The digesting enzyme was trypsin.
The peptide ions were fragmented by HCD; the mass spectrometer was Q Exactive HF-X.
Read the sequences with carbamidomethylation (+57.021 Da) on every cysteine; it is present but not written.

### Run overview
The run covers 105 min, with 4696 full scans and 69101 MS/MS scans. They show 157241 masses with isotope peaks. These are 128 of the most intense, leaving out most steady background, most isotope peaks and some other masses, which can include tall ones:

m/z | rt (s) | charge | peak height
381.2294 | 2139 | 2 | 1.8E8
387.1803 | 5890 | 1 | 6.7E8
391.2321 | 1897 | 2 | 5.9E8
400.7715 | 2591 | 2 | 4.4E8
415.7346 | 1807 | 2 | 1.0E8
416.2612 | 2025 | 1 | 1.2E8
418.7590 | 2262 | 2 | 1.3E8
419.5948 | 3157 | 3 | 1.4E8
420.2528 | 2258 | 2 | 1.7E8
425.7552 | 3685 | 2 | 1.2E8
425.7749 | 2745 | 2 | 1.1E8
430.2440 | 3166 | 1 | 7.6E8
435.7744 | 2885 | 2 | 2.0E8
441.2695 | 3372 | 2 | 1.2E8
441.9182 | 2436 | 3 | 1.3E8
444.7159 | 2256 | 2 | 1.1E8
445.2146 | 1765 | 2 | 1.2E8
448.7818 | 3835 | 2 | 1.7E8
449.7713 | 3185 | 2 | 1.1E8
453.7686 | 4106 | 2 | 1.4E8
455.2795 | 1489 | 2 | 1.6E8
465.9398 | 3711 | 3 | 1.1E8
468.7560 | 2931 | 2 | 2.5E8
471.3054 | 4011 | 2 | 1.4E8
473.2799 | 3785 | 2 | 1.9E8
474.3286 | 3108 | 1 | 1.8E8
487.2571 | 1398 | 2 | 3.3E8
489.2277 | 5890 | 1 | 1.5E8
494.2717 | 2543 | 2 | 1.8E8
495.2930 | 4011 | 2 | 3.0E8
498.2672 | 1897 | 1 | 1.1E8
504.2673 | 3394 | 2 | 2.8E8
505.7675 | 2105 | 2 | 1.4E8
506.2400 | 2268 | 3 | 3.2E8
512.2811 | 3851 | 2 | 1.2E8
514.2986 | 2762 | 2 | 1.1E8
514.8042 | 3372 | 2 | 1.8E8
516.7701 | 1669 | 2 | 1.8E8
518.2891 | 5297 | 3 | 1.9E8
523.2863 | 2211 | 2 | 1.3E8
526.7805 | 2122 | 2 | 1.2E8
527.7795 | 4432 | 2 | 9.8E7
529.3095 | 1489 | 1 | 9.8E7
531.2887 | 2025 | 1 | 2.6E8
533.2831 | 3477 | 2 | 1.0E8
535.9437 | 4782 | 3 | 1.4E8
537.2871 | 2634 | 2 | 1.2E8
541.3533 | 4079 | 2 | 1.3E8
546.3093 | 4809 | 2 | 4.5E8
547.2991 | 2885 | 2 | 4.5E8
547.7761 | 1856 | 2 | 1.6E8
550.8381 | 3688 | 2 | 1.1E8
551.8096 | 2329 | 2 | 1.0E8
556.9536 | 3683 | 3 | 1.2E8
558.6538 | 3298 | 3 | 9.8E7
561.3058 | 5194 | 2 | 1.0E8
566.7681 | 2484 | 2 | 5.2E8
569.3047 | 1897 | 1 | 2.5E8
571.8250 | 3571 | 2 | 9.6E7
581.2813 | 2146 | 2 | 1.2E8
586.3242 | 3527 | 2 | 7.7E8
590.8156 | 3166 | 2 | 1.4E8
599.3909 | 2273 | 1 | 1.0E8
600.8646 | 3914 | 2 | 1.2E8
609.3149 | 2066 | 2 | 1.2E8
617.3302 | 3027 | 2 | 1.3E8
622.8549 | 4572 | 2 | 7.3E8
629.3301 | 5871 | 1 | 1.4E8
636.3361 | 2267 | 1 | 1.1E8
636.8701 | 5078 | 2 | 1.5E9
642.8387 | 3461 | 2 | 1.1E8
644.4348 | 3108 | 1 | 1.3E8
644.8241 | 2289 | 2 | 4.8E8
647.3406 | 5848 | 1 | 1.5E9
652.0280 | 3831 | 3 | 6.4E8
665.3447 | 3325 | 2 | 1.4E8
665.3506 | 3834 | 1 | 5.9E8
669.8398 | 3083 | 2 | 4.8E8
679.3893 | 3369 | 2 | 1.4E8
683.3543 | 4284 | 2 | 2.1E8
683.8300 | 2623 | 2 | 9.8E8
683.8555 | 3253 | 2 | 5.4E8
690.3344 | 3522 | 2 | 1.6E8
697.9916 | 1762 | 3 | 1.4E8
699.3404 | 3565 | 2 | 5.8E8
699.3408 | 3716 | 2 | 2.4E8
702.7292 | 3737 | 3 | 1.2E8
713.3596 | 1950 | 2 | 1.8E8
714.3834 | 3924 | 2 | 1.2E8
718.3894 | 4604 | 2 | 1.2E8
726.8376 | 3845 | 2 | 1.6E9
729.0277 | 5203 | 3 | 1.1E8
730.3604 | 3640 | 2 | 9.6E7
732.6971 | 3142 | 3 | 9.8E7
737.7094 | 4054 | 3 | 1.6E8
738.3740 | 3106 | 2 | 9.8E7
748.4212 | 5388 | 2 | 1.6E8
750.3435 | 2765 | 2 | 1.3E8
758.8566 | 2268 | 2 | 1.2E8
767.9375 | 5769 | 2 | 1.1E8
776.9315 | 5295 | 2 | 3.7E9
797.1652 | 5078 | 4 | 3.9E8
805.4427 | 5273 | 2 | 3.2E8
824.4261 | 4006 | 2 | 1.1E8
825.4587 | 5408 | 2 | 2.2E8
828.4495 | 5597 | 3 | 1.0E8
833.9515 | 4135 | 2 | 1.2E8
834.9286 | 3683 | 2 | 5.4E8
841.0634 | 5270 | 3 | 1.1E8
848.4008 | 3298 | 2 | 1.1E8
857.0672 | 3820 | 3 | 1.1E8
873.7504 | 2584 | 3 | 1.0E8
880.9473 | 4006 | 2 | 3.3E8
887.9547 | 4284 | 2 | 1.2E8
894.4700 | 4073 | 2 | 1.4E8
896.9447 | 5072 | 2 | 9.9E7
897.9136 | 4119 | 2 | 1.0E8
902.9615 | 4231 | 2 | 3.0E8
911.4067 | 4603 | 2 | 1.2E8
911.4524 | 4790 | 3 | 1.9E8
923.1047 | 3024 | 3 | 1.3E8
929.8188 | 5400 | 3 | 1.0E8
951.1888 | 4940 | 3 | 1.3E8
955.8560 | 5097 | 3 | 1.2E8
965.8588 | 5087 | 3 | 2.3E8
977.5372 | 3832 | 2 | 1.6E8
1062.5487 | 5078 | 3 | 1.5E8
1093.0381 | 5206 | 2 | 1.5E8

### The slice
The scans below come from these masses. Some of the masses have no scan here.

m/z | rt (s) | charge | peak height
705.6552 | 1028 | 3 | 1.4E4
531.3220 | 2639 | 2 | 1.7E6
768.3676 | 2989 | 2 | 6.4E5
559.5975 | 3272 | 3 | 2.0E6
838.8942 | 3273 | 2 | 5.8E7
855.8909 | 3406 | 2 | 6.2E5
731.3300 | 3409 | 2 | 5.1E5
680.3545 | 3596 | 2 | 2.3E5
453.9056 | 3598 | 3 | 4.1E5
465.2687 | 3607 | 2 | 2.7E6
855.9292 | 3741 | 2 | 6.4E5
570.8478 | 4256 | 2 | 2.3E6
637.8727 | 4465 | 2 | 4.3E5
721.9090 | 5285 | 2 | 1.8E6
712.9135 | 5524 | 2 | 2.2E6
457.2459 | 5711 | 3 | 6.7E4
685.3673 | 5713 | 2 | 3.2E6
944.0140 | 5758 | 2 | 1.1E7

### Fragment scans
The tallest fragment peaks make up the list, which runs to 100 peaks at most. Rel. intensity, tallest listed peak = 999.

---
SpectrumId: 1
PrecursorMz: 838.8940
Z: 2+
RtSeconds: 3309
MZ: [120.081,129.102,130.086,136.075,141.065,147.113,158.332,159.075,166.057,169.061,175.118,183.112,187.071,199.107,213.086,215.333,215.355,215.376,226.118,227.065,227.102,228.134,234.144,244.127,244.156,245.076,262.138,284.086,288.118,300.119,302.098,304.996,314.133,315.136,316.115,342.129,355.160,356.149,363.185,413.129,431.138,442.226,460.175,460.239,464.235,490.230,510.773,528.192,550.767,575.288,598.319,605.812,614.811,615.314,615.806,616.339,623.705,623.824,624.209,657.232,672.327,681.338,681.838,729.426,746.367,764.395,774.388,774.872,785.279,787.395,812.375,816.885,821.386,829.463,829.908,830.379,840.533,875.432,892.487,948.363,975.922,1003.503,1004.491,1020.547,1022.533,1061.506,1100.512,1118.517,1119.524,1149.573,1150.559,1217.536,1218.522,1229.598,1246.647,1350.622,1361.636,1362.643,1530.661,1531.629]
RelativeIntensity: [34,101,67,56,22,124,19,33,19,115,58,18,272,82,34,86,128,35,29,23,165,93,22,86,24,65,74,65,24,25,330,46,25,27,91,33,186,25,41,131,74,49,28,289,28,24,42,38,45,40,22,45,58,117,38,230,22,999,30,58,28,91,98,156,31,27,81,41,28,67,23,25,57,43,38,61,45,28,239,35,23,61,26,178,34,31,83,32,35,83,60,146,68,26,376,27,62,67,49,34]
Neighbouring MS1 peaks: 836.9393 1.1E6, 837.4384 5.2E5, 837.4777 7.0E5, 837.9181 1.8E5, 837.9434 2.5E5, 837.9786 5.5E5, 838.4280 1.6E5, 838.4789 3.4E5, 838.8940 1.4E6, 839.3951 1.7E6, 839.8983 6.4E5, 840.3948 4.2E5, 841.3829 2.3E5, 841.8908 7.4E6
Annotated peaks: 623.824 = y10^2+, 1246.647 = y10, 302.098 = int(GED), 460.239 = y4, 187.071 = b2, 892.487 = y7, 616.339 = y5, 355.160 = int(PEQ), 1020.547 = y8, 227.102 = int(PE), 729.426 = y6, 1217.536 = b10, 413.129 = b4-H2O, 147.113 = y1, 615.314 = y10-NH3^2+, 169.061 = b2-H2O, 129.102 = y1-H2O, 681.838 = y11^2+ isotope, 681.338 = y11^2+, 316.115 = b3, 244.127 = y2-H2O, 1149.573 = y9, 199.107 = int(PT), 262.138 = y2, 431.138 = b4, 130.086 = y1-NH3, 284.086 = int(GED-H2O), 245.076 = int(ED), 1003.503 = y8-NH3, 830.379 = prec-NH3^2+, 614.811 = y10-H2O^2+, 657.232 = b6, 136.075 = Y immonium, 442.226 = y4-H2O, 1530.661 = b13, 510.773 = y8^2+, 363.185 = y3, 575.288 = y9^2+, 528.192 = b5, 948.363 = b8, 213.086 = int(DP), 159.075 = a2, 342.129 = int(EDP), 672.327 = y11-H2O^2+, 785.279 = b7, 1229.598 = y10-NH3, 314.133 = int(PTD), 288.118 = a3, 227.065 = int(ED-H2O), 598.319 = y5-H2O
ID: [Acetyl]-SGEDPEQYLRPTDK
Confidence: 99%

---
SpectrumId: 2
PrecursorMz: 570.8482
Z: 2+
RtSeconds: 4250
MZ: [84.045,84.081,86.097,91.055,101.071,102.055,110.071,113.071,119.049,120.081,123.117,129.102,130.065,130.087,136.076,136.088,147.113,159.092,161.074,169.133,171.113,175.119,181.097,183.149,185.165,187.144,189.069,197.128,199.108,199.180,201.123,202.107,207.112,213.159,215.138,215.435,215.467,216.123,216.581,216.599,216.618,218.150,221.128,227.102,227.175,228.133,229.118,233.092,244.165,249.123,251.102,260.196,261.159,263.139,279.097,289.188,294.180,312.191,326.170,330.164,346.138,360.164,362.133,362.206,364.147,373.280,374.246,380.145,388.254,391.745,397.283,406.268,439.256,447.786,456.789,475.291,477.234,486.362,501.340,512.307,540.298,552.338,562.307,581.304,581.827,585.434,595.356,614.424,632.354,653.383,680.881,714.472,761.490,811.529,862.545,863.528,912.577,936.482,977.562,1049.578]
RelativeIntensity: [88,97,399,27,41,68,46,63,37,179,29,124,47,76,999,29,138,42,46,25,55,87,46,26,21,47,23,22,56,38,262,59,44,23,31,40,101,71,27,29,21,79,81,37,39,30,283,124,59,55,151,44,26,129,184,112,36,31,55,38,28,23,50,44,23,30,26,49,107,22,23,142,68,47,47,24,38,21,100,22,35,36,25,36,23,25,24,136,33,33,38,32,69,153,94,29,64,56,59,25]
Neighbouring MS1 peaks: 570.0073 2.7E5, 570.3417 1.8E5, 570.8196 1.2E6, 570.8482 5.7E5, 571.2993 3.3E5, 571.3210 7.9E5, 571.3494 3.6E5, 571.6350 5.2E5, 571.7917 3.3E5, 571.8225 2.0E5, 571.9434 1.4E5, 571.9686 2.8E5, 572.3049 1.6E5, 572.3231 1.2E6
Annotated peaks: 86.097 = L/I immonium, 229.118 = b2, 201.123 = a2, 811.529 = y7, 406.268 = y7^2+, 147.113 = y1, 129.102 = y1-H2O, 84.081 = K-NH3 immonium, 84.045 = E-H2O immonium, 130.087 = y1-NH3, 102.055 = E immonium, 439.256 = int(PEVL), 912.577 = y8, 326.170 = int(PEV), 447.786 = y8-H2O^2+, 456.789 = y8^2+, 260.196 = y2, 330.164 = b3, 552.338 = int(PEVLI), 714.472 = y6, 373.280 = y3, 585.434 = y5, 512.307 = y9-H2O^2+, 486.362 = y4
ID: VETPEVLILK
Confidence: 99%

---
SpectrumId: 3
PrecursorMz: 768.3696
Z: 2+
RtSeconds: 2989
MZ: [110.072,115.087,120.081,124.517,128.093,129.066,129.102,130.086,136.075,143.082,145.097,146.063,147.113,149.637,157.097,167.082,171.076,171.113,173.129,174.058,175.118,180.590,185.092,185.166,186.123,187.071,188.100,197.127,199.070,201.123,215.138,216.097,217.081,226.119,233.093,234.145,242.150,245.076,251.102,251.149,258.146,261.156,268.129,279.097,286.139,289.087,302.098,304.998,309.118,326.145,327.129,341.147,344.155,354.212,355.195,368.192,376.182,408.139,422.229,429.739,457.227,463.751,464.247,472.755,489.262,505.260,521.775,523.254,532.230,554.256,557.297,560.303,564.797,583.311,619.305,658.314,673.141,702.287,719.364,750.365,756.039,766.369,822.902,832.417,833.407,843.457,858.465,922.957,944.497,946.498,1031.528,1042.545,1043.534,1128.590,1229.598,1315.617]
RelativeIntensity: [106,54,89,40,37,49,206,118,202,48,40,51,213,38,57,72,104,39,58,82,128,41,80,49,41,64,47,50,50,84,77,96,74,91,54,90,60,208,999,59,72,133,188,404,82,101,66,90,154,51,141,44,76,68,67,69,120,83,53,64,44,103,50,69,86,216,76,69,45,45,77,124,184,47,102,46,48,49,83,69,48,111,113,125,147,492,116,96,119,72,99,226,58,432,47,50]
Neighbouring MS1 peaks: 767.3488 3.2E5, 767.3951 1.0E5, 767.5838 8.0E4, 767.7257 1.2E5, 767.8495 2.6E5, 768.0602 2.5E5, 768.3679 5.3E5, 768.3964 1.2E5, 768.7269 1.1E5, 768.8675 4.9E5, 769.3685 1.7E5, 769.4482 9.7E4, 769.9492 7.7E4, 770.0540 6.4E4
Annotated peaks: 251.102 = a2, 843.457 = y8, 1128.590 = y11, 279.097 = b2, 147.113 = y1, 129.102 = y1-H2O, 136.075 = Y immonium, 268.129 = int(PST-H2O), 564.797 = y11^2+, 261.156 = y2, 560.303 = y5, 376.182 = y3, 944.497 = y9, 130.086 = y1-NH3, 463.751 = y9-H2O^2+, 1031.528 = y10, 489.262 = y4, 408.139 = b3, 286.139 = int(PST), 258.146 = int(SVA), 472.755 = y9^2+, 355.195 = int(PSVA), 422.229 = y8^2+, 464.247 = y9-NH3^2+, 583.311 = int(PSVAID)
ID: DYEPSTPSVAIDNK
Confidence: 99%

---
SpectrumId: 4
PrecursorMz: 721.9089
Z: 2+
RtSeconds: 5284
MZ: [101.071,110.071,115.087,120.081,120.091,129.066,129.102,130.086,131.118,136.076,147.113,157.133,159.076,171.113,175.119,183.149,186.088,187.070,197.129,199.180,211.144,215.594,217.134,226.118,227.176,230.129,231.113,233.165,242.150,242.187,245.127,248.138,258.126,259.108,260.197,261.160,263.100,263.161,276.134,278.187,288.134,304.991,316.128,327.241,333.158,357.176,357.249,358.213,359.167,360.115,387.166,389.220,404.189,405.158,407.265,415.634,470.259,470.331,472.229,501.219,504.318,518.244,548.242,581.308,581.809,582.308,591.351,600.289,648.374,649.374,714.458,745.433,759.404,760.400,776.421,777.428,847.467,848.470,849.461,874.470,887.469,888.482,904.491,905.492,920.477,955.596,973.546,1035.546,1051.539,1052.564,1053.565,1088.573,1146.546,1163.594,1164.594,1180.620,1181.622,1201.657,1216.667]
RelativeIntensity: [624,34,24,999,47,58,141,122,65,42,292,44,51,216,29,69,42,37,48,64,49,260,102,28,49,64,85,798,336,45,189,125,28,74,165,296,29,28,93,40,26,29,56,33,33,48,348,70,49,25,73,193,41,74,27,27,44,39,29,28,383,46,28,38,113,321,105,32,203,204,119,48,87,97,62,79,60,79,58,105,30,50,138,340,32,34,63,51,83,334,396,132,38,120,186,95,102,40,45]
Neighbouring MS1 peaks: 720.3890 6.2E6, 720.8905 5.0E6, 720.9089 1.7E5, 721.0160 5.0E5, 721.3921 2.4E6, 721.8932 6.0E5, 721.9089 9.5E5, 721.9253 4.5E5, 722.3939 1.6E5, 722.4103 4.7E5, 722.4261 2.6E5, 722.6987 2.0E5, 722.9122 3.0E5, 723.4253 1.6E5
Annotated peaks: 120.081 = F immonium, 357.249 = y3, 242.150 = b3, 147.113 = y1, 171.113 = b2, 260.197 = y2, 129.102 = y1-H2O, 1088.573 = y9, 130.086 = y1-NH3, 714.458 = y6, 874.470 = y7, 405.158 = int(CPF), 358.213 = int(PFI), 973.546 = y8, 357.176 = int(GALD), 518.244 = int(CPFI), 242.187 = y2-H2O, 470.259 = b5, 1201.657 = y10, 470.331 = y4
ID: LGALDVCPFIPIK
Confidence: 99%

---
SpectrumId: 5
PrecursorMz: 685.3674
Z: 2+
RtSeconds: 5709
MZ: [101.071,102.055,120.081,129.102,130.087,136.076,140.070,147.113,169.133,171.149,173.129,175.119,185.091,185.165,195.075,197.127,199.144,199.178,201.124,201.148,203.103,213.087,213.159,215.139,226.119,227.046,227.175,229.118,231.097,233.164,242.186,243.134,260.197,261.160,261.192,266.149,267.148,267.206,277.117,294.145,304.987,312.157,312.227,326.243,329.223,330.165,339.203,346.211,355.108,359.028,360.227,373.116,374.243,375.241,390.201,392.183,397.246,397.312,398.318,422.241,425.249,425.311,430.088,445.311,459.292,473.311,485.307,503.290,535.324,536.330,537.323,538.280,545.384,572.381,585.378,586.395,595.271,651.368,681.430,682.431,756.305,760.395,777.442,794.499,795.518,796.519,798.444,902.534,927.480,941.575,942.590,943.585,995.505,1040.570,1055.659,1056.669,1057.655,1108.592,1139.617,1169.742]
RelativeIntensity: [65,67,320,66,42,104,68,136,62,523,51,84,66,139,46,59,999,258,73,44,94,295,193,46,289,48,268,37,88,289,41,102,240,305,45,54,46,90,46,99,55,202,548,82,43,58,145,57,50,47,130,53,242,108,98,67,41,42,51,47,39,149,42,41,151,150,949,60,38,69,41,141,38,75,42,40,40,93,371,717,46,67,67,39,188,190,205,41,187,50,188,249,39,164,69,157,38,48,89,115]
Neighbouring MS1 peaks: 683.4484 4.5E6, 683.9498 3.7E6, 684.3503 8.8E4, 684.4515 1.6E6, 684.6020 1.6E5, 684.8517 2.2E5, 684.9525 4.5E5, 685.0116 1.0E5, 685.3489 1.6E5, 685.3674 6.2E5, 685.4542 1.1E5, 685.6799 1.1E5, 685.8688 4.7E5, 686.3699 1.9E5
Annotated peaks: 120.081 = F immonium, 213.087 = b2-H2O, 260.197 = y2, 798.444 = y6, 312.157 = b3-H2O, 927.480 = y7, 1040.570 = y8, 538.280 = y4, 147.113 = y1, 136.076 = Y immonium, 203.103 = a2, 651.368 = y5, 231.097 = b2, 102.055 = a1, 129.102 = y1-H2O, 330.165 = b3, 130.087 = y1-NH3, 242.186 = y2-H2O, 995.505 = b8
ID: ETVLEFLYDLK
Confidence: 99%

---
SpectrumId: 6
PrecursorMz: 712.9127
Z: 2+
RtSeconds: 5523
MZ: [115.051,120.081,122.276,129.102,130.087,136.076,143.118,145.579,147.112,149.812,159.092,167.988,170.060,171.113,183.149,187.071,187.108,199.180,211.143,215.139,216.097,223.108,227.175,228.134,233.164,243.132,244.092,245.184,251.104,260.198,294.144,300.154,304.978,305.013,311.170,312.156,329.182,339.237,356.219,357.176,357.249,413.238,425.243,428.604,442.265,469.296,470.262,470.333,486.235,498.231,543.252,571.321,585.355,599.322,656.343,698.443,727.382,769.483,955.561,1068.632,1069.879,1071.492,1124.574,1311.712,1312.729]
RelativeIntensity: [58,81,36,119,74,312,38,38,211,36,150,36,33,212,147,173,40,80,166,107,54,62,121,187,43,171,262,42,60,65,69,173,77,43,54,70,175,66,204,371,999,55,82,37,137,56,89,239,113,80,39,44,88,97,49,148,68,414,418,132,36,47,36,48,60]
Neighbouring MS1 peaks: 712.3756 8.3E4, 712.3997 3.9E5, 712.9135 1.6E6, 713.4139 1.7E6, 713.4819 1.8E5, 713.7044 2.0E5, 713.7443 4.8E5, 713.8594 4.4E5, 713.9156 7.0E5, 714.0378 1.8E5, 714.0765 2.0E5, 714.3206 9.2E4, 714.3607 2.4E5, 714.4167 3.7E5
Annotated peaks: 357.249 = y3, 955.561 = y8, 769.483 = y7, 357.176 = b4, 244.092 = int(GGE), 470.333 = y4, 171.113 = b2, 147.112 = y1, 228.134 = b3, 329.182 = a4, 300.154 = int(GEL), 187.071 = int(GE), 243.132 = int(EL), 211.143 = int(IP), 159.092 = W immonium, 698.443 = y6, 183.149 = int(IP-CO), 442.265 = a5, 1068.632 = y9, 129.102 = y1-H2O, 486.235 = int(GELW), 215.139 = int(EL-CO), 470.262 = b5, 585.355 = y5, 130.087 = y1-NH3, 727.382 = b7, 339.237 = y3-H2O, 260.198 = y2, 115.051 = int(GG), 413.238 = int(ALDI), 656.343 = b6, 1311.712 = y12, 143.118 = a2
ID: LGGELWALDIPLK
Confidence: 99%

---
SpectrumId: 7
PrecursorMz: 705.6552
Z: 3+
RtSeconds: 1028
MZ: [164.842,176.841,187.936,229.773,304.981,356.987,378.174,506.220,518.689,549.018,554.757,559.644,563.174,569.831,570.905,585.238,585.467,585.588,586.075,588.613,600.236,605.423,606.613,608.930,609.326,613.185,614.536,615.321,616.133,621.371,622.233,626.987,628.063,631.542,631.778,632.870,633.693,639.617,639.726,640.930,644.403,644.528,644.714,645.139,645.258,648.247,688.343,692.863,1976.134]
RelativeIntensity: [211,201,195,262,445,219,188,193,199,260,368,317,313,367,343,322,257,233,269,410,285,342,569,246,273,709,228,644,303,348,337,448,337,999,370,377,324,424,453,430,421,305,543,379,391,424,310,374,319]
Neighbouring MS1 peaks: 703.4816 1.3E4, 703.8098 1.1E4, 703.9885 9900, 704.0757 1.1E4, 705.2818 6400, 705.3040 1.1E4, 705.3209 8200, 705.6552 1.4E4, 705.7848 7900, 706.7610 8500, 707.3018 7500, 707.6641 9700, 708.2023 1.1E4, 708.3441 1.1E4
Annotated peaks: nothing assigned
ID: not identified

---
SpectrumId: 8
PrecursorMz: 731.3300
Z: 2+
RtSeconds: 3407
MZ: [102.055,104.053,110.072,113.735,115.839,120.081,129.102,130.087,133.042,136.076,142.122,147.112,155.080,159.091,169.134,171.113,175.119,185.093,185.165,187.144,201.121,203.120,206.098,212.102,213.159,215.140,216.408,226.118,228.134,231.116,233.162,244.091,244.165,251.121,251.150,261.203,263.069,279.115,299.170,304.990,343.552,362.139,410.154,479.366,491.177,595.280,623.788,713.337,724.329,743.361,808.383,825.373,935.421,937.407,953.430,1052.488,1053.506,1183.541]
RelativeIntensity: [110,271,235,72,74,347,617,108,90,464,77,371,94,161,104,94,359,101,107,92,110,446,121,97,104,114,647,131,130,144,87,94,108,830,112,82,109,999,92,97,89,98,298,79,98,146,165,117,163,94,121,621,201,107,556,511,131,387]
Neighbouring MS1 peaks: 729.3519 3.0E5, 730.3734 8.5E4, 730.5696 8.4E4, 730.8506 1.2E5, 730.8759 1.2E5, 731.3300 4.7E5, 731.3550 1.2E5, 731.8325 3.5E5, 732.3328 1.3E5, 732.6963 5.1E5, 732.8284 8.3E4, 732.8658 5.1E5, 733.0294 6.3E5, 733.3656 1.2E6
Annotated peaks: 279.115 = b2, 251.121 = a2, 825.373 = y6, 953.430 = y7, 1052.488 = y8, 136.076 = Y immonium, 203.120 = int(MV-CO), 1183.541 = y9, 175.119 = y1, 120.081 = F immonium, 410.154 = b3, 104.053 = M immonium, 935.421 = y7-H2O, 724.329 = y5, 595.280 = y4, 231.116 = int(MV), 228.134 = int(VQ), 102.055 = E immonium
ID: MFMVQTEEQYR
Confidence: 99%

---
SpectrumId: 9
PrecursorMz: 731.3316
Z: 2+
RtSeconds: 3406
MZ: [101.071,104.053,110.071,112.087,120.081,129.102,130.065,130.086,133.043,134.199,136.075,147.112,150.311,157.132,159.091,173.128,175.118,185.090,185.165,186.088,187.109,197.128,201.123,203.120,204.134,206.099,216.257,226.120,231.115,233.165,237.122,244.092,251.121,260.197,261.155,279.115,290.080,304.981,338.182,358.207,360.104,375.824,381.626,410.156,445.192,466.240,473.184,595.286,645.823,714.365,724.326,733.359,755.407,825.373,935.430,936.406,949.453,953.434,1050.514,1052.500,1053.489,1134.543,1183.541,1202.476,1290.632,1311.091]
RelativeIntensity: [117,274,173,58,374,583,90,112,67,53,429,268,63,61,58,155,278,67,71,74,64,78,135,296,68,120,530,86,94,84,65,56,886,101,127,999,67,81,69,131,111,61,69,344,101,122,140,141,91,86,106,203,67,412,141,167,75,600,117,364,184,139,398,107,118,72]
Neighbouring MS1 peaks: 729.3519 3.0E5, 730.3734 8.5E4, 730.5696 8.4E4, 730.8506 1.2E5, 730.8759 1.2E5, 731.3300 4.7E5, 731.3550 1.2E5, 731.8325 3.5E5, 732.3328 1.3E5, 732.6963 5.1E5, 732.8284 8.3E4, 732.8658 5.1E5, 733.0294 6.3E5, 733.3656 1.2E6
The same precursor as scan 8 and at about the same time. Recurring here: scan 8's b3, y1, y4, y5, y6, y7, y8 and y9.
Annotated peaks: 279.115 = b2, 251.121 = a2, 953.434 = y7, 136.075 = Y immonium, 825.373 = y6, 1183.541 = y9, 120.081 = F immonium, 1052.500 = y8, 410.156 = b3, 203.120 = int(MV-CO), 175.118 = y1, 104.053 = M immonium, 936.406 = y7-NH3, 595.286 = y4, 466.240 = y3, 101.071 = Q immonium, 724.326 = y5, 231.115 = int(MV), 338.182 = y2, 112.087 = R-NH3 immonium
ID: MFMVQTEEQYR
Confidence: 99%

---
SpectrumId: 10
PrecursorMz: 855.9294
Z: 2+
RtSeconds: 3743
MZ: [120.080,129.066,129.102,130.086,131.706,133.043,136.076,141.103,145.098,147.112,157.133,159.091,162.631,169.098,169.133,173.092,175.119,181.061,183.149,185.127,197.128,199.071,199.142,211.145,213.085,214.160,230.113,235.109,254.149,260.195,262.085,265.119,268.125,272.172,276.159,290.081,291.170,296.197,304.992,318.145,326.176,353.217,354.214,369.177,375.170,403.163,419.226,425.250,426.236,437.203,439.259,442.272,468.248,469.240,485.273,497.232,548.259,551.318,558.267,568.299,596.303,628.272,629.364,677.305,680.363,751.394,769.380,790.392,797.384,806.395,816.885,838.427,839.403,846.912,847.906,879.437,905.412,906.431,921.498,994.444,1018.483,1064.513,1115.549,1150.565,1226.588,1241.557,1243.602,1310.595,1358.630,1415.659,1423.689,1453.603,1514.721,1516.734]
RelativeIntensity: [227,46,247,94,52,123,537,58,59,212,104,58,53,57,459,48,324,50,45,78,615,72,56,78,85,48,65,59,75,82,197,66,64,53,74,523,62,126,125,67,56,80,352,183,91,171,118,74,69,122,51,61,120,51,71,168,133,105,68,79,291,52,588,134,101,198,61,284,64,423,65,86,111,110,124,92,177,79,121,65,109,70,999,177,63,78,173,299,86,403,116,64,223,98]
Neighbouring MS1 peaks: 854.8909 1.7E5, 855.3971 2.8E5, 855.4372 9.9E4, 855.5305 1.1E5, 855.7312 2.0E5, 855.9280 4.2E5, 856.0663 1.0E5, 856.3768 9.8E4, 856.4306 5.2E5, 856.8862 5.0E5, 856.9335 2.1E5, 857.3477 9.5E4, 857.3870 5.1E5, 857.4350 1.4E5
Annotated peaks: 1115.549 = y9, 197.128 = b2, 169.133 = a2, 806.395 = y14^2+, 1415.659 = y12, 175.119 = y1, 596.303 = b6, 790.392 = y6, 1514.721 = y13, 369.177 = int(PVGD), 905.412 = y7, 1243.602 = y10, 497.232 = int(PVGDQ), 677.305 = y5, 548.259 = y4, 296.197 = b3, 468.248 = b5, 846.912 = prec-H2O^2+, 1018.483 = y8, 1358.630 = y11, 353.217 = b4, 568.299 = int(PLDIE), 254.149 = int(PVG), 797.384 = y14-H2O^2+, 1226.588 = y10-NH3
ID: VPVGDQPLDIENQMR
Confidence: 99%
Further peaks fit a co-eluting peptide: CEICNDGLAESGFIK, 2+, precursor 856.89. Ions: 147.112 = y1, 260.195 = y2, 290.081 = b2, 403.163 = b3, 551.318 = y5, 680.363 = y6, 751.394 = y7, 921.498 = y9, 1150.565 = y11, 1310.595 = y12, 1423.689 = y13

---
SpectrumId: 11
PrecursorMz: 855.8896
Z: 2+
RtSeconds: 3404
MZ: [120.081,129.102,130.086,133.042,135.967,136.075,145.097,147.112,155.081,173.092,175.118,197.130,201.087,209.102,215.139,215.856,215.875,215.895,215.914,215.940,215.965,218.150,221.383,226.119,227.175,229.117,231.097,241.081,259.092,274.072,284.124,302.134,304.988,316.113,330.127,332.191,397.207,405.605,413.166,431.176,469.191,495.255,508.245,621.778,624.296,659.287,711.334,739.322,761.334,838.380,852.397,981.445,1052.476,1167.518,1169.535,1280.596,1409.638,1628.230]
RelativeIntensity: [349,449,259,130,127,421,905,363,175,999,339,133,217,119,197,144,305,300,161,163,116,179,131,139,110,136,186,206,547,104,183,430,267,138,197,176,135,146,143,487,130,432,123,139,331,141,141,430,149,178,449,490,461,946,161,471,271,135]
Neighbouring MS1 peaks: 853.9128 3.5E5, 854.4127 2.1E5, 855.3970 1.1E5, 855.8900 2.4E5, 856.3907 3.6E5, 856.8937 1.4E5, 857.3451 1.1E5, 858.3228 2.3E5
Annotated peaks: 173.092 = b2, 1167.518 = y10, 145.097 = a2, 259.092 = int(EE), 981.445 = y8, 431.176 = b4, 1280.596 = y11, 1052.476 = y9, 852.397 = y7, 129.102 = y1-H2O, 495.255 = y4, 302.134 = b3, 739.322 = y6, 136.075 = Y immonium, 147.112 = y1, 624.296 = y5, 1409.638 = y12, 130.086 = y1-NH3, 201.087 = int(AE), 241.081 = int(EE-H2O), 330.127 = int(AEE), 231.097 = int(EE-CO), 284.124 = b3-H2O, 218.150 = y2, 332.191 = y3, 155.081 = b2-H2O, 761.334 = y13-NH3^2+, 413.166 = b4-H2O, 659.287 = b6, 316.113 = int(DAE), 229.117 = int(LD)
ID: TAEELDAELDEYNAK
Confidence: 99%

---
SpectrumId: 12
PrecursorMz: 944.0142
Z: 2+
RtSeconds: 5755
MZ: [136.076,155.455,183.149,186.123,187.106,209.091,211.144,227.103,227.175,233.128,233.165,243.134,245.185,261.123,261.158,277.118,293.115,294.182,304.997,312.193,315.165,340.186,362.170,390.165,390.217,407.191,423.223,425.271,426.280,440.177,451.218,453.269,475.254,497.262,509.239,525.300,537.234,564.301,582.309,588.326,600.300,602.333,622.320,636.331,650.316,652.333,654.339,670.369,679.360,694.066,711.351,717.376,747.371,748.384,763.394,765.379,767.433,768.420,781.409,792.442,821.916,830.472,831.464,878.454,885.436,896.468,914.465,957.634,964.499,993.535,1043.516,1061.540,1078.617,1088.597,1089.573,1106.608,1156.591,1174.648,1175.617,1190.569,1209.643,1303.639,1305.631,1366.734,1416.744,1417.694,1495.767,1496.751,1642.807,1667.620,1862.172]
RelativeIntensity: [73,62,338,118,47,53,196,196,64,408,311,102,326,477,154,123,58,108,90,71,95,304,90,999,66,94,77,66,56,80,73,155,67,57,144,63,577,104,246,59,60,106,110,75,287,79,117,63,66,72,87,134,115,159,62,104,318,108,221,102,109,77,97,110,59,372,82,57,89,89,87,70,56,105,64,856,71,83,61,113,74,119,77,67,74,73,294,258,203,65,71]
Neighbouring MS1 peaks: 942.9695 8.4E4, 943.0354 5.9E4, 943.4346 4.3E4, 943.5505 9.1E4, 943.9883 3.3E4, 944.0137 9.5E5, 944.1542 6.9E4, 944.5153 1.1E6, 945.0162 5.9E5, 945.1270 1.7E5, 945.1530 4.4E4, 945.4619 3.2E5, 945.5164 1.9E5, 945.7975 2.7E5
Annotated peaks: nothing assigned
ID: unassigned

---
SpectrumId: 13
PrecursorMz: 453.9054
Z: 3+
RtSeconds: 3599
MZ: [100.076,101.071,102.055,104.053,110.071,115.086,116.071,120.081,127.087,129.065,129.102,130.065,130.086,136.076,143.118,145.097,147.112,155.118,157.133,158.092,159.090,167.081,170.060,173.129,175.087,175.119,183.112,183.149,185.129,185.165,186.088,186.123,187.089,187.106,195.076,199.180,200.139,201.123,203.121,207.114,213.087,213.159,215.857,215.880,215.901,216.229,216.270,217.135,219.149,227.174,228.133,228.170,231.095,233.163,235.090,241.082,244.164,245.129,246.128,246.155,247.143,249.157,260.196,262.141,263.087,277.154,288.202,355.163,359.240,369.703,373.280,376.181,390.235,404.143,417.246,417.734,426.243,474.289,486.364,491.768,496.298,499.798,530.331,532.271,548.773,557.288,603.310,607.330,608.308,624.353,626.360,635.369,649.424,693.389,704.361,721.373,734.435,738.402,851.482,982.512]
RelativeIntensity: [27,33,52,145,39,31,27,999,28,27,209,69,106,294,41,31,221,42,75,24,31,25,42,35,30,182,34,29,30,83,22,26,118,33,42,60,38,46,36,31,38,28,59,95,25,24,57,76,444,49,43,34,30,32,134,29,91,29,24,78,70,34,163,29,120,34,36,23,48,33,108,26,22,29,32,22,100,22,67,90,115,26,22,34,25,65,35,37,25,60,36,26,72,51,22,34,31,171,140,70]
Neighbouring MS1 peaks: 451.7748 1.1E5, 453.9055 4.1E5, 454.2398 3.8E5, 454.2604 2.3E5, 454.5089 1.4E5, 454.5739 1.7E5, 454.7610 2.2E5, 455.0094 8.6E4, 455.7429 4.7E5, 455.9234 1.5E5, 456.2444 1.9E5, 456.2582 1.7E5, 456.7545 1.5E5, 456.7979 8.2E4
Annotated peaks: 120.081 = F immonium, 219.149 = a2, 175.119 = y1, 738.402 = y6, 104.053 = M immonium, 851.482 = y7, 263.087 = int(MM), 496.298 = y4, 426.243 = y7^2+, 491.768 = y8^2+, 246.155 = y2, 217.135 = int(ML-CO), 157.133 = int(IA-CO), 247.143 = b2, 982.512 = y8, 557.288 = y9^2+, 624.353 = y5, 359.240 = y3, 228.133 = int(LN), 110.071 = H immonium, 200.139 = int(LN-CO), 607.330 = y5-NH3, 721.373 = y6-NH3, 369.703 = y6^2+, 101.071 = Q immonium, 185.129 = int(IA), 245.129 = int(ML), 548.773 = b9-H2O^2+, 158.092 = y1-NH3, 417.734 = y7-NH3^2+
ID: FVMMLNQHIAR
Confidence: 99%

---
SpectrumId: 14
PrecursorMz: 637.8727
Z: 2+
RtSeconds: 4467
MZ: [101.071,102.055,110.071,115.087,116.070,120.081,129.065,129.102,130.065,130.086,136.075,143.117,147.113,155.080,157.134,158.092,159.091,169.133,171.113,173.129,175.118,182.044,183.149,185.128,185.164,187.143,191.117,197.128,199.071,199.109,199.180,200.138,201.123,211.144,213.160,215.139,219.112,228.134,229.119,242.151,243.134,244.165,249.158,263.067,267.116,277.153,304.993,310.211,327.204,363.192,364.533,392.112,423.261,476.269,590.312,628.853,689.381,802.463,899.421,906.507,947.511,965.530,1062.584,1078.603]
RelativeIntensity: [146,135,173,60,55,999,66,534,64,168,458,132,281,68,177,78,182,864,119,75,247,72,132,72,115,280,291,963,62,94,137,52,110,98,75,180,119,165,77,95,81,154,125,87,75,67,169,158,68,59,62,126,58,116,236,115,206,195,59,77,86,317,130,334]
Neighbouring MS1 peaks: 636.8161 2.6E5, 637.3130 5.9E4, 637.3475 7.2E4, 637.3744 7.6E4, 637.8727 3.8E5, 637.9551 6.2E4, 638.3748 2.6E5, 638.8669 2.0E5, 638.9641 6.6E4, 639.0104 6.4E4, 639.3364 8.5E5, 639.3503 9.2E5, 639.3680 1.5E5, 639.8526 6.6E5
Annotated peaks: 197.128 = b2, 169.133 = a2, 129.102 = y1-H2O, 136.075 = Y immonium, 1078.603 = y9, 965.530 = y8, 147.113 = y1, 590.312 = y5, 689.381 = y6, 802.463 = y7, 130.086 = y1-NH3, 310.211 = b3, 102.055 = E immonium, 476.269 = y4, 947.511 = y8-H2O, 327.204 = int(LVN)
ID: PVIYLVNLSEK
Confidence: 99%

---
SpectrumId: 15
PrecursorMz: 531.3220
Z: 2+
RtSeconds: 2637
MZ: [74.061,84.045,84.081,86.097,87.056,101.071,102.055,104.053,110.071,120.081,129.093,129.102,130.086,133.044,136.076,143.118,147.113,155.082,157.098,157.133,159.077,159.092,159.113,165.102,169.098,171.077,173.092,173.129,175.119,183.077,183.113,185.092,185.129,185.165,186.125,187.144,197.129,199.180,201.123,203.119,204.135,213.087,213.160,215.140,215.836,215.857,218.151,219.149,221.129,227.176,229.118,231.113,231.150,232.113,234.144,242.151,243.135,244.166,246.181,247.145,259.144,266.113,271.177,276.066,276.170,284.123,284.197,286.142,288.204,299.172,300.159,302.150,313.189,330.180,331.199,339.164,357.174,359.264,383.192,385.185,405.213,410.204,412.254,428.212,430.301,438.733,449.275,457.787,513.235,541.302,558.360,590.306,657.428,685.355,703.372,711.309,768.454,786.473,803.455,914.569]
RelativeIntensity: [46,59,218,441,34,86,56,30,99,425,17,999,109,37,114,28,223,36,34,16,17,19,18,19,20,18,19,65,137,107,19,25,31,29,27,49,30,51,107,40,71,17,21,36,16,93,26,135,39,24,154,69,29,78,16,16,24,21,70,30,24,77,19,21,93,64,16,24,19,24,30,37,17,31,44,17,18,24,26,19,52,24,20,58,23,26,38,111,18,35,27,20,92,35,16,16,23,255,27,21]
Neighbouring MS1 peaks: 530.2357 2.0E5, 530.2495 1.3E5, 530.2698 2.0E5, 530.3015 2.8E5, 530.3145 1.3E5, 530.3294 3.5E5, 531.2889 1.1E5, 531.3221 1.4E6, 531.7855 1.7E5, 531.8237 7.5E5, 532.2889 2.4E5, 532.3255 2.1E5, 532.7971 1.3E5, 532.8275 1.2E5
Annotated peaks: 129.102 = y1-H2O, 86.097 = L/I immonium, 120.081 = F immonium, 786.473 = y7, 147.113 = y1, 84.081 = K-NH3 immonium, 457.787 = y8^2+, 130.086 = y1-NH3, 276.170 = b2, 657.428 = y6, 101.071 = Q immonium, 246.181 = y2, 84.045 = E-H2O immonium, 428.212 = int(EVQA), 102.055 = E immonium, 405.213 = b3, 449.275 = y8-NH3^2+, 558.360 = y5, 259.144 = b2-NH3, 359.264 = y3, 299.172 = int(VQA), 768.454 = y7-H2O, 430.301 = y4, 914.569 = y8, 412.254 = int(VQAL), 357.174 = int(EVQ), 339.164 = int(EVQ-H2O), 313.189 = int(QAL), 703.372 = b6, 284.197 = int(ALV)
ID: FKEVQALVK
Confidence: 99%

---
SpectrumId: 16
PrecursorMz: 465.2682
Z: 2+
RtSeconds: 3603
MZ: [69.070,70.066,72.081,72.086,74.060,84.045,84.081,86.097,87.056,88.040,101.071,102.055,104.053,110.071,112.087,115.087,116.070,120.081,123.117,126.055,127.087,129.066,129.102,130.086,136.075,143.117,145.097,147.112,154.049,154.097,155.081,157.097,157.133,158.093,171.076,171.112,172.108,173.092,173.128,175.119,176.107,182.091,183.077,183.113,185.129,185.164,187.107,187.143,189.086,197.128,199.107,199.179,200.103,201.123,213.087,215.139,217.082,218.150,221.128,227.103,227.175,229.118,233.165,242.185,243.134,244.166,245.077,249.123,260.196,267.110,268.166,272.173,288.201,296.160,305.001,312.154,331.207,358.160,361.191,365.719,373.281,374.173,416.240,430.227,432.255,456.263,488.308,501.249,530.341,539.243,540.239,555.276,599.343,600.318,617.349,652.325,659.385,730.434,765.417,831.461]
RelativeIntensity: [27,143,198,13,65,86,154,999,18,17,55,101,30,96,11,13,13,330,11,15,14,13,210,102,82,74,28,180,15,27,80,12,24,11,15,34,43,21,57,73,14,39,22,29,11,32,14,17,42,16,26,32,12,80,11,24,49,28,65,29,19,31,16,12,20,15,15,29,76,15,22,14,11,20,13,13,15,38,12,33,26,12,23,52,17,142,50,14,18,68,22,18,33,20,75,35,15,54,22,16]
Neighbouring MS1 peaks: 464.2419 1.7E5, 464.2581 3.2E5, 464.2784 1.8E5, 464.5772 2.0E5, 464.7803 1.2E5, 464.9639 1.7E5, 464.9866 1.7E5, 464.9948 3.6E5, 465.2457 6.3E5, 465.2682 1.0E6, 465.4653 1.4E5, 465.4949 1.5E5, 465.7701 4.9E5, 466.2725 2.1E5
Annotated peaks: 86.097 = L/I immonium, 129.102 = y1-H2O, 147.112 = y1, 84.081 = K-NH3 immonium, 456.263 = prec-H2O^2+, 130.086 = y1-NH3, 102.055 = E immonium, 84.045 = E-H2O immonium, 201.123 = int(DI-CO), 260.196 = y2, 617.349 = y5, 539.243 = b5-H2O, 101.071 = a1, 730.434 = y6, 488.308 = y4, 217.082 = int(ED-CO), 172.108 = a2, 182.091 = b2-H2O, 358.160 = int(LED), 652.325 = b6-H2O, 365.719 = y6^2+, 599.343 = y5-H2O, 199.179 = int(IL-CO), 229.118 = int(DI), 373.281 = y3, 157.133 = int(AL-CO), 215.139 = int(LE-CO), 183.077 = b2-NH3, 765.417 = b7-H2O, 600.318 = y5-NH3, 296.160 = b3-NH3, 243.134 = int(LE), 227.175 = int(IL), 88.040 = D immonium, 245.077 = int(ED), 242.185 = y2-H2O, 200.103 = b2, 185.129 = int(AL)
ID: QALEDILK
Confidence: 99%

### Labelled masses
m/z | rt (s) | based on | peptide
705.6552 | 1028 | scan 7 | unknown
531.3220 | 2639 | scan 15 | FKEVQALVK
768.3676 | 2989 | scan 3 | DYEPSTPSVAIDNK
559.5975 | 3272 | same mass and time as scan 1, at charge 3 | [Acetyl]-SGEDPEQYLRPTDK
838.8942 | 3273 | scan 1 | [Acetyl]-SGEDPEQYLRPTDK
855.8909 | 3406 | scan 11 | TAEELDAELDEYNAK
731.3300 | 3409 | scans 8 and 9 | MFMVQTEEQYR
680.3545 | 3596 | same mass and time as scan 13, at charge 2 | FVMMLNQHIAR
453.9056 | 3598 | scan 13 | FVMMLNQHIAR
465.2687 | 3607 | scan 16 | QALEDILK
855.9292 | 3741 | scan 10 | VPVGDQPLDIENQMR
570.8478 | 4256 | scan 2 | VETPEVLILK
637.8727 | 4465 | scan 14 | PVIYLVNLSEK
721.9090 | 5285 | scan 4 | LGALDVCPFIPIK
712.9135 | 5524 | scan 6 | LGGELWALDIPLK
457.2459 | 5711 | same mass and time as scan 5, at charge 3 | ETVLEFLYDLK
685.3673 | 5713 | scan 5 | ETVLEFLYDLK
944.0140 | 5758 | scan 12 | unknown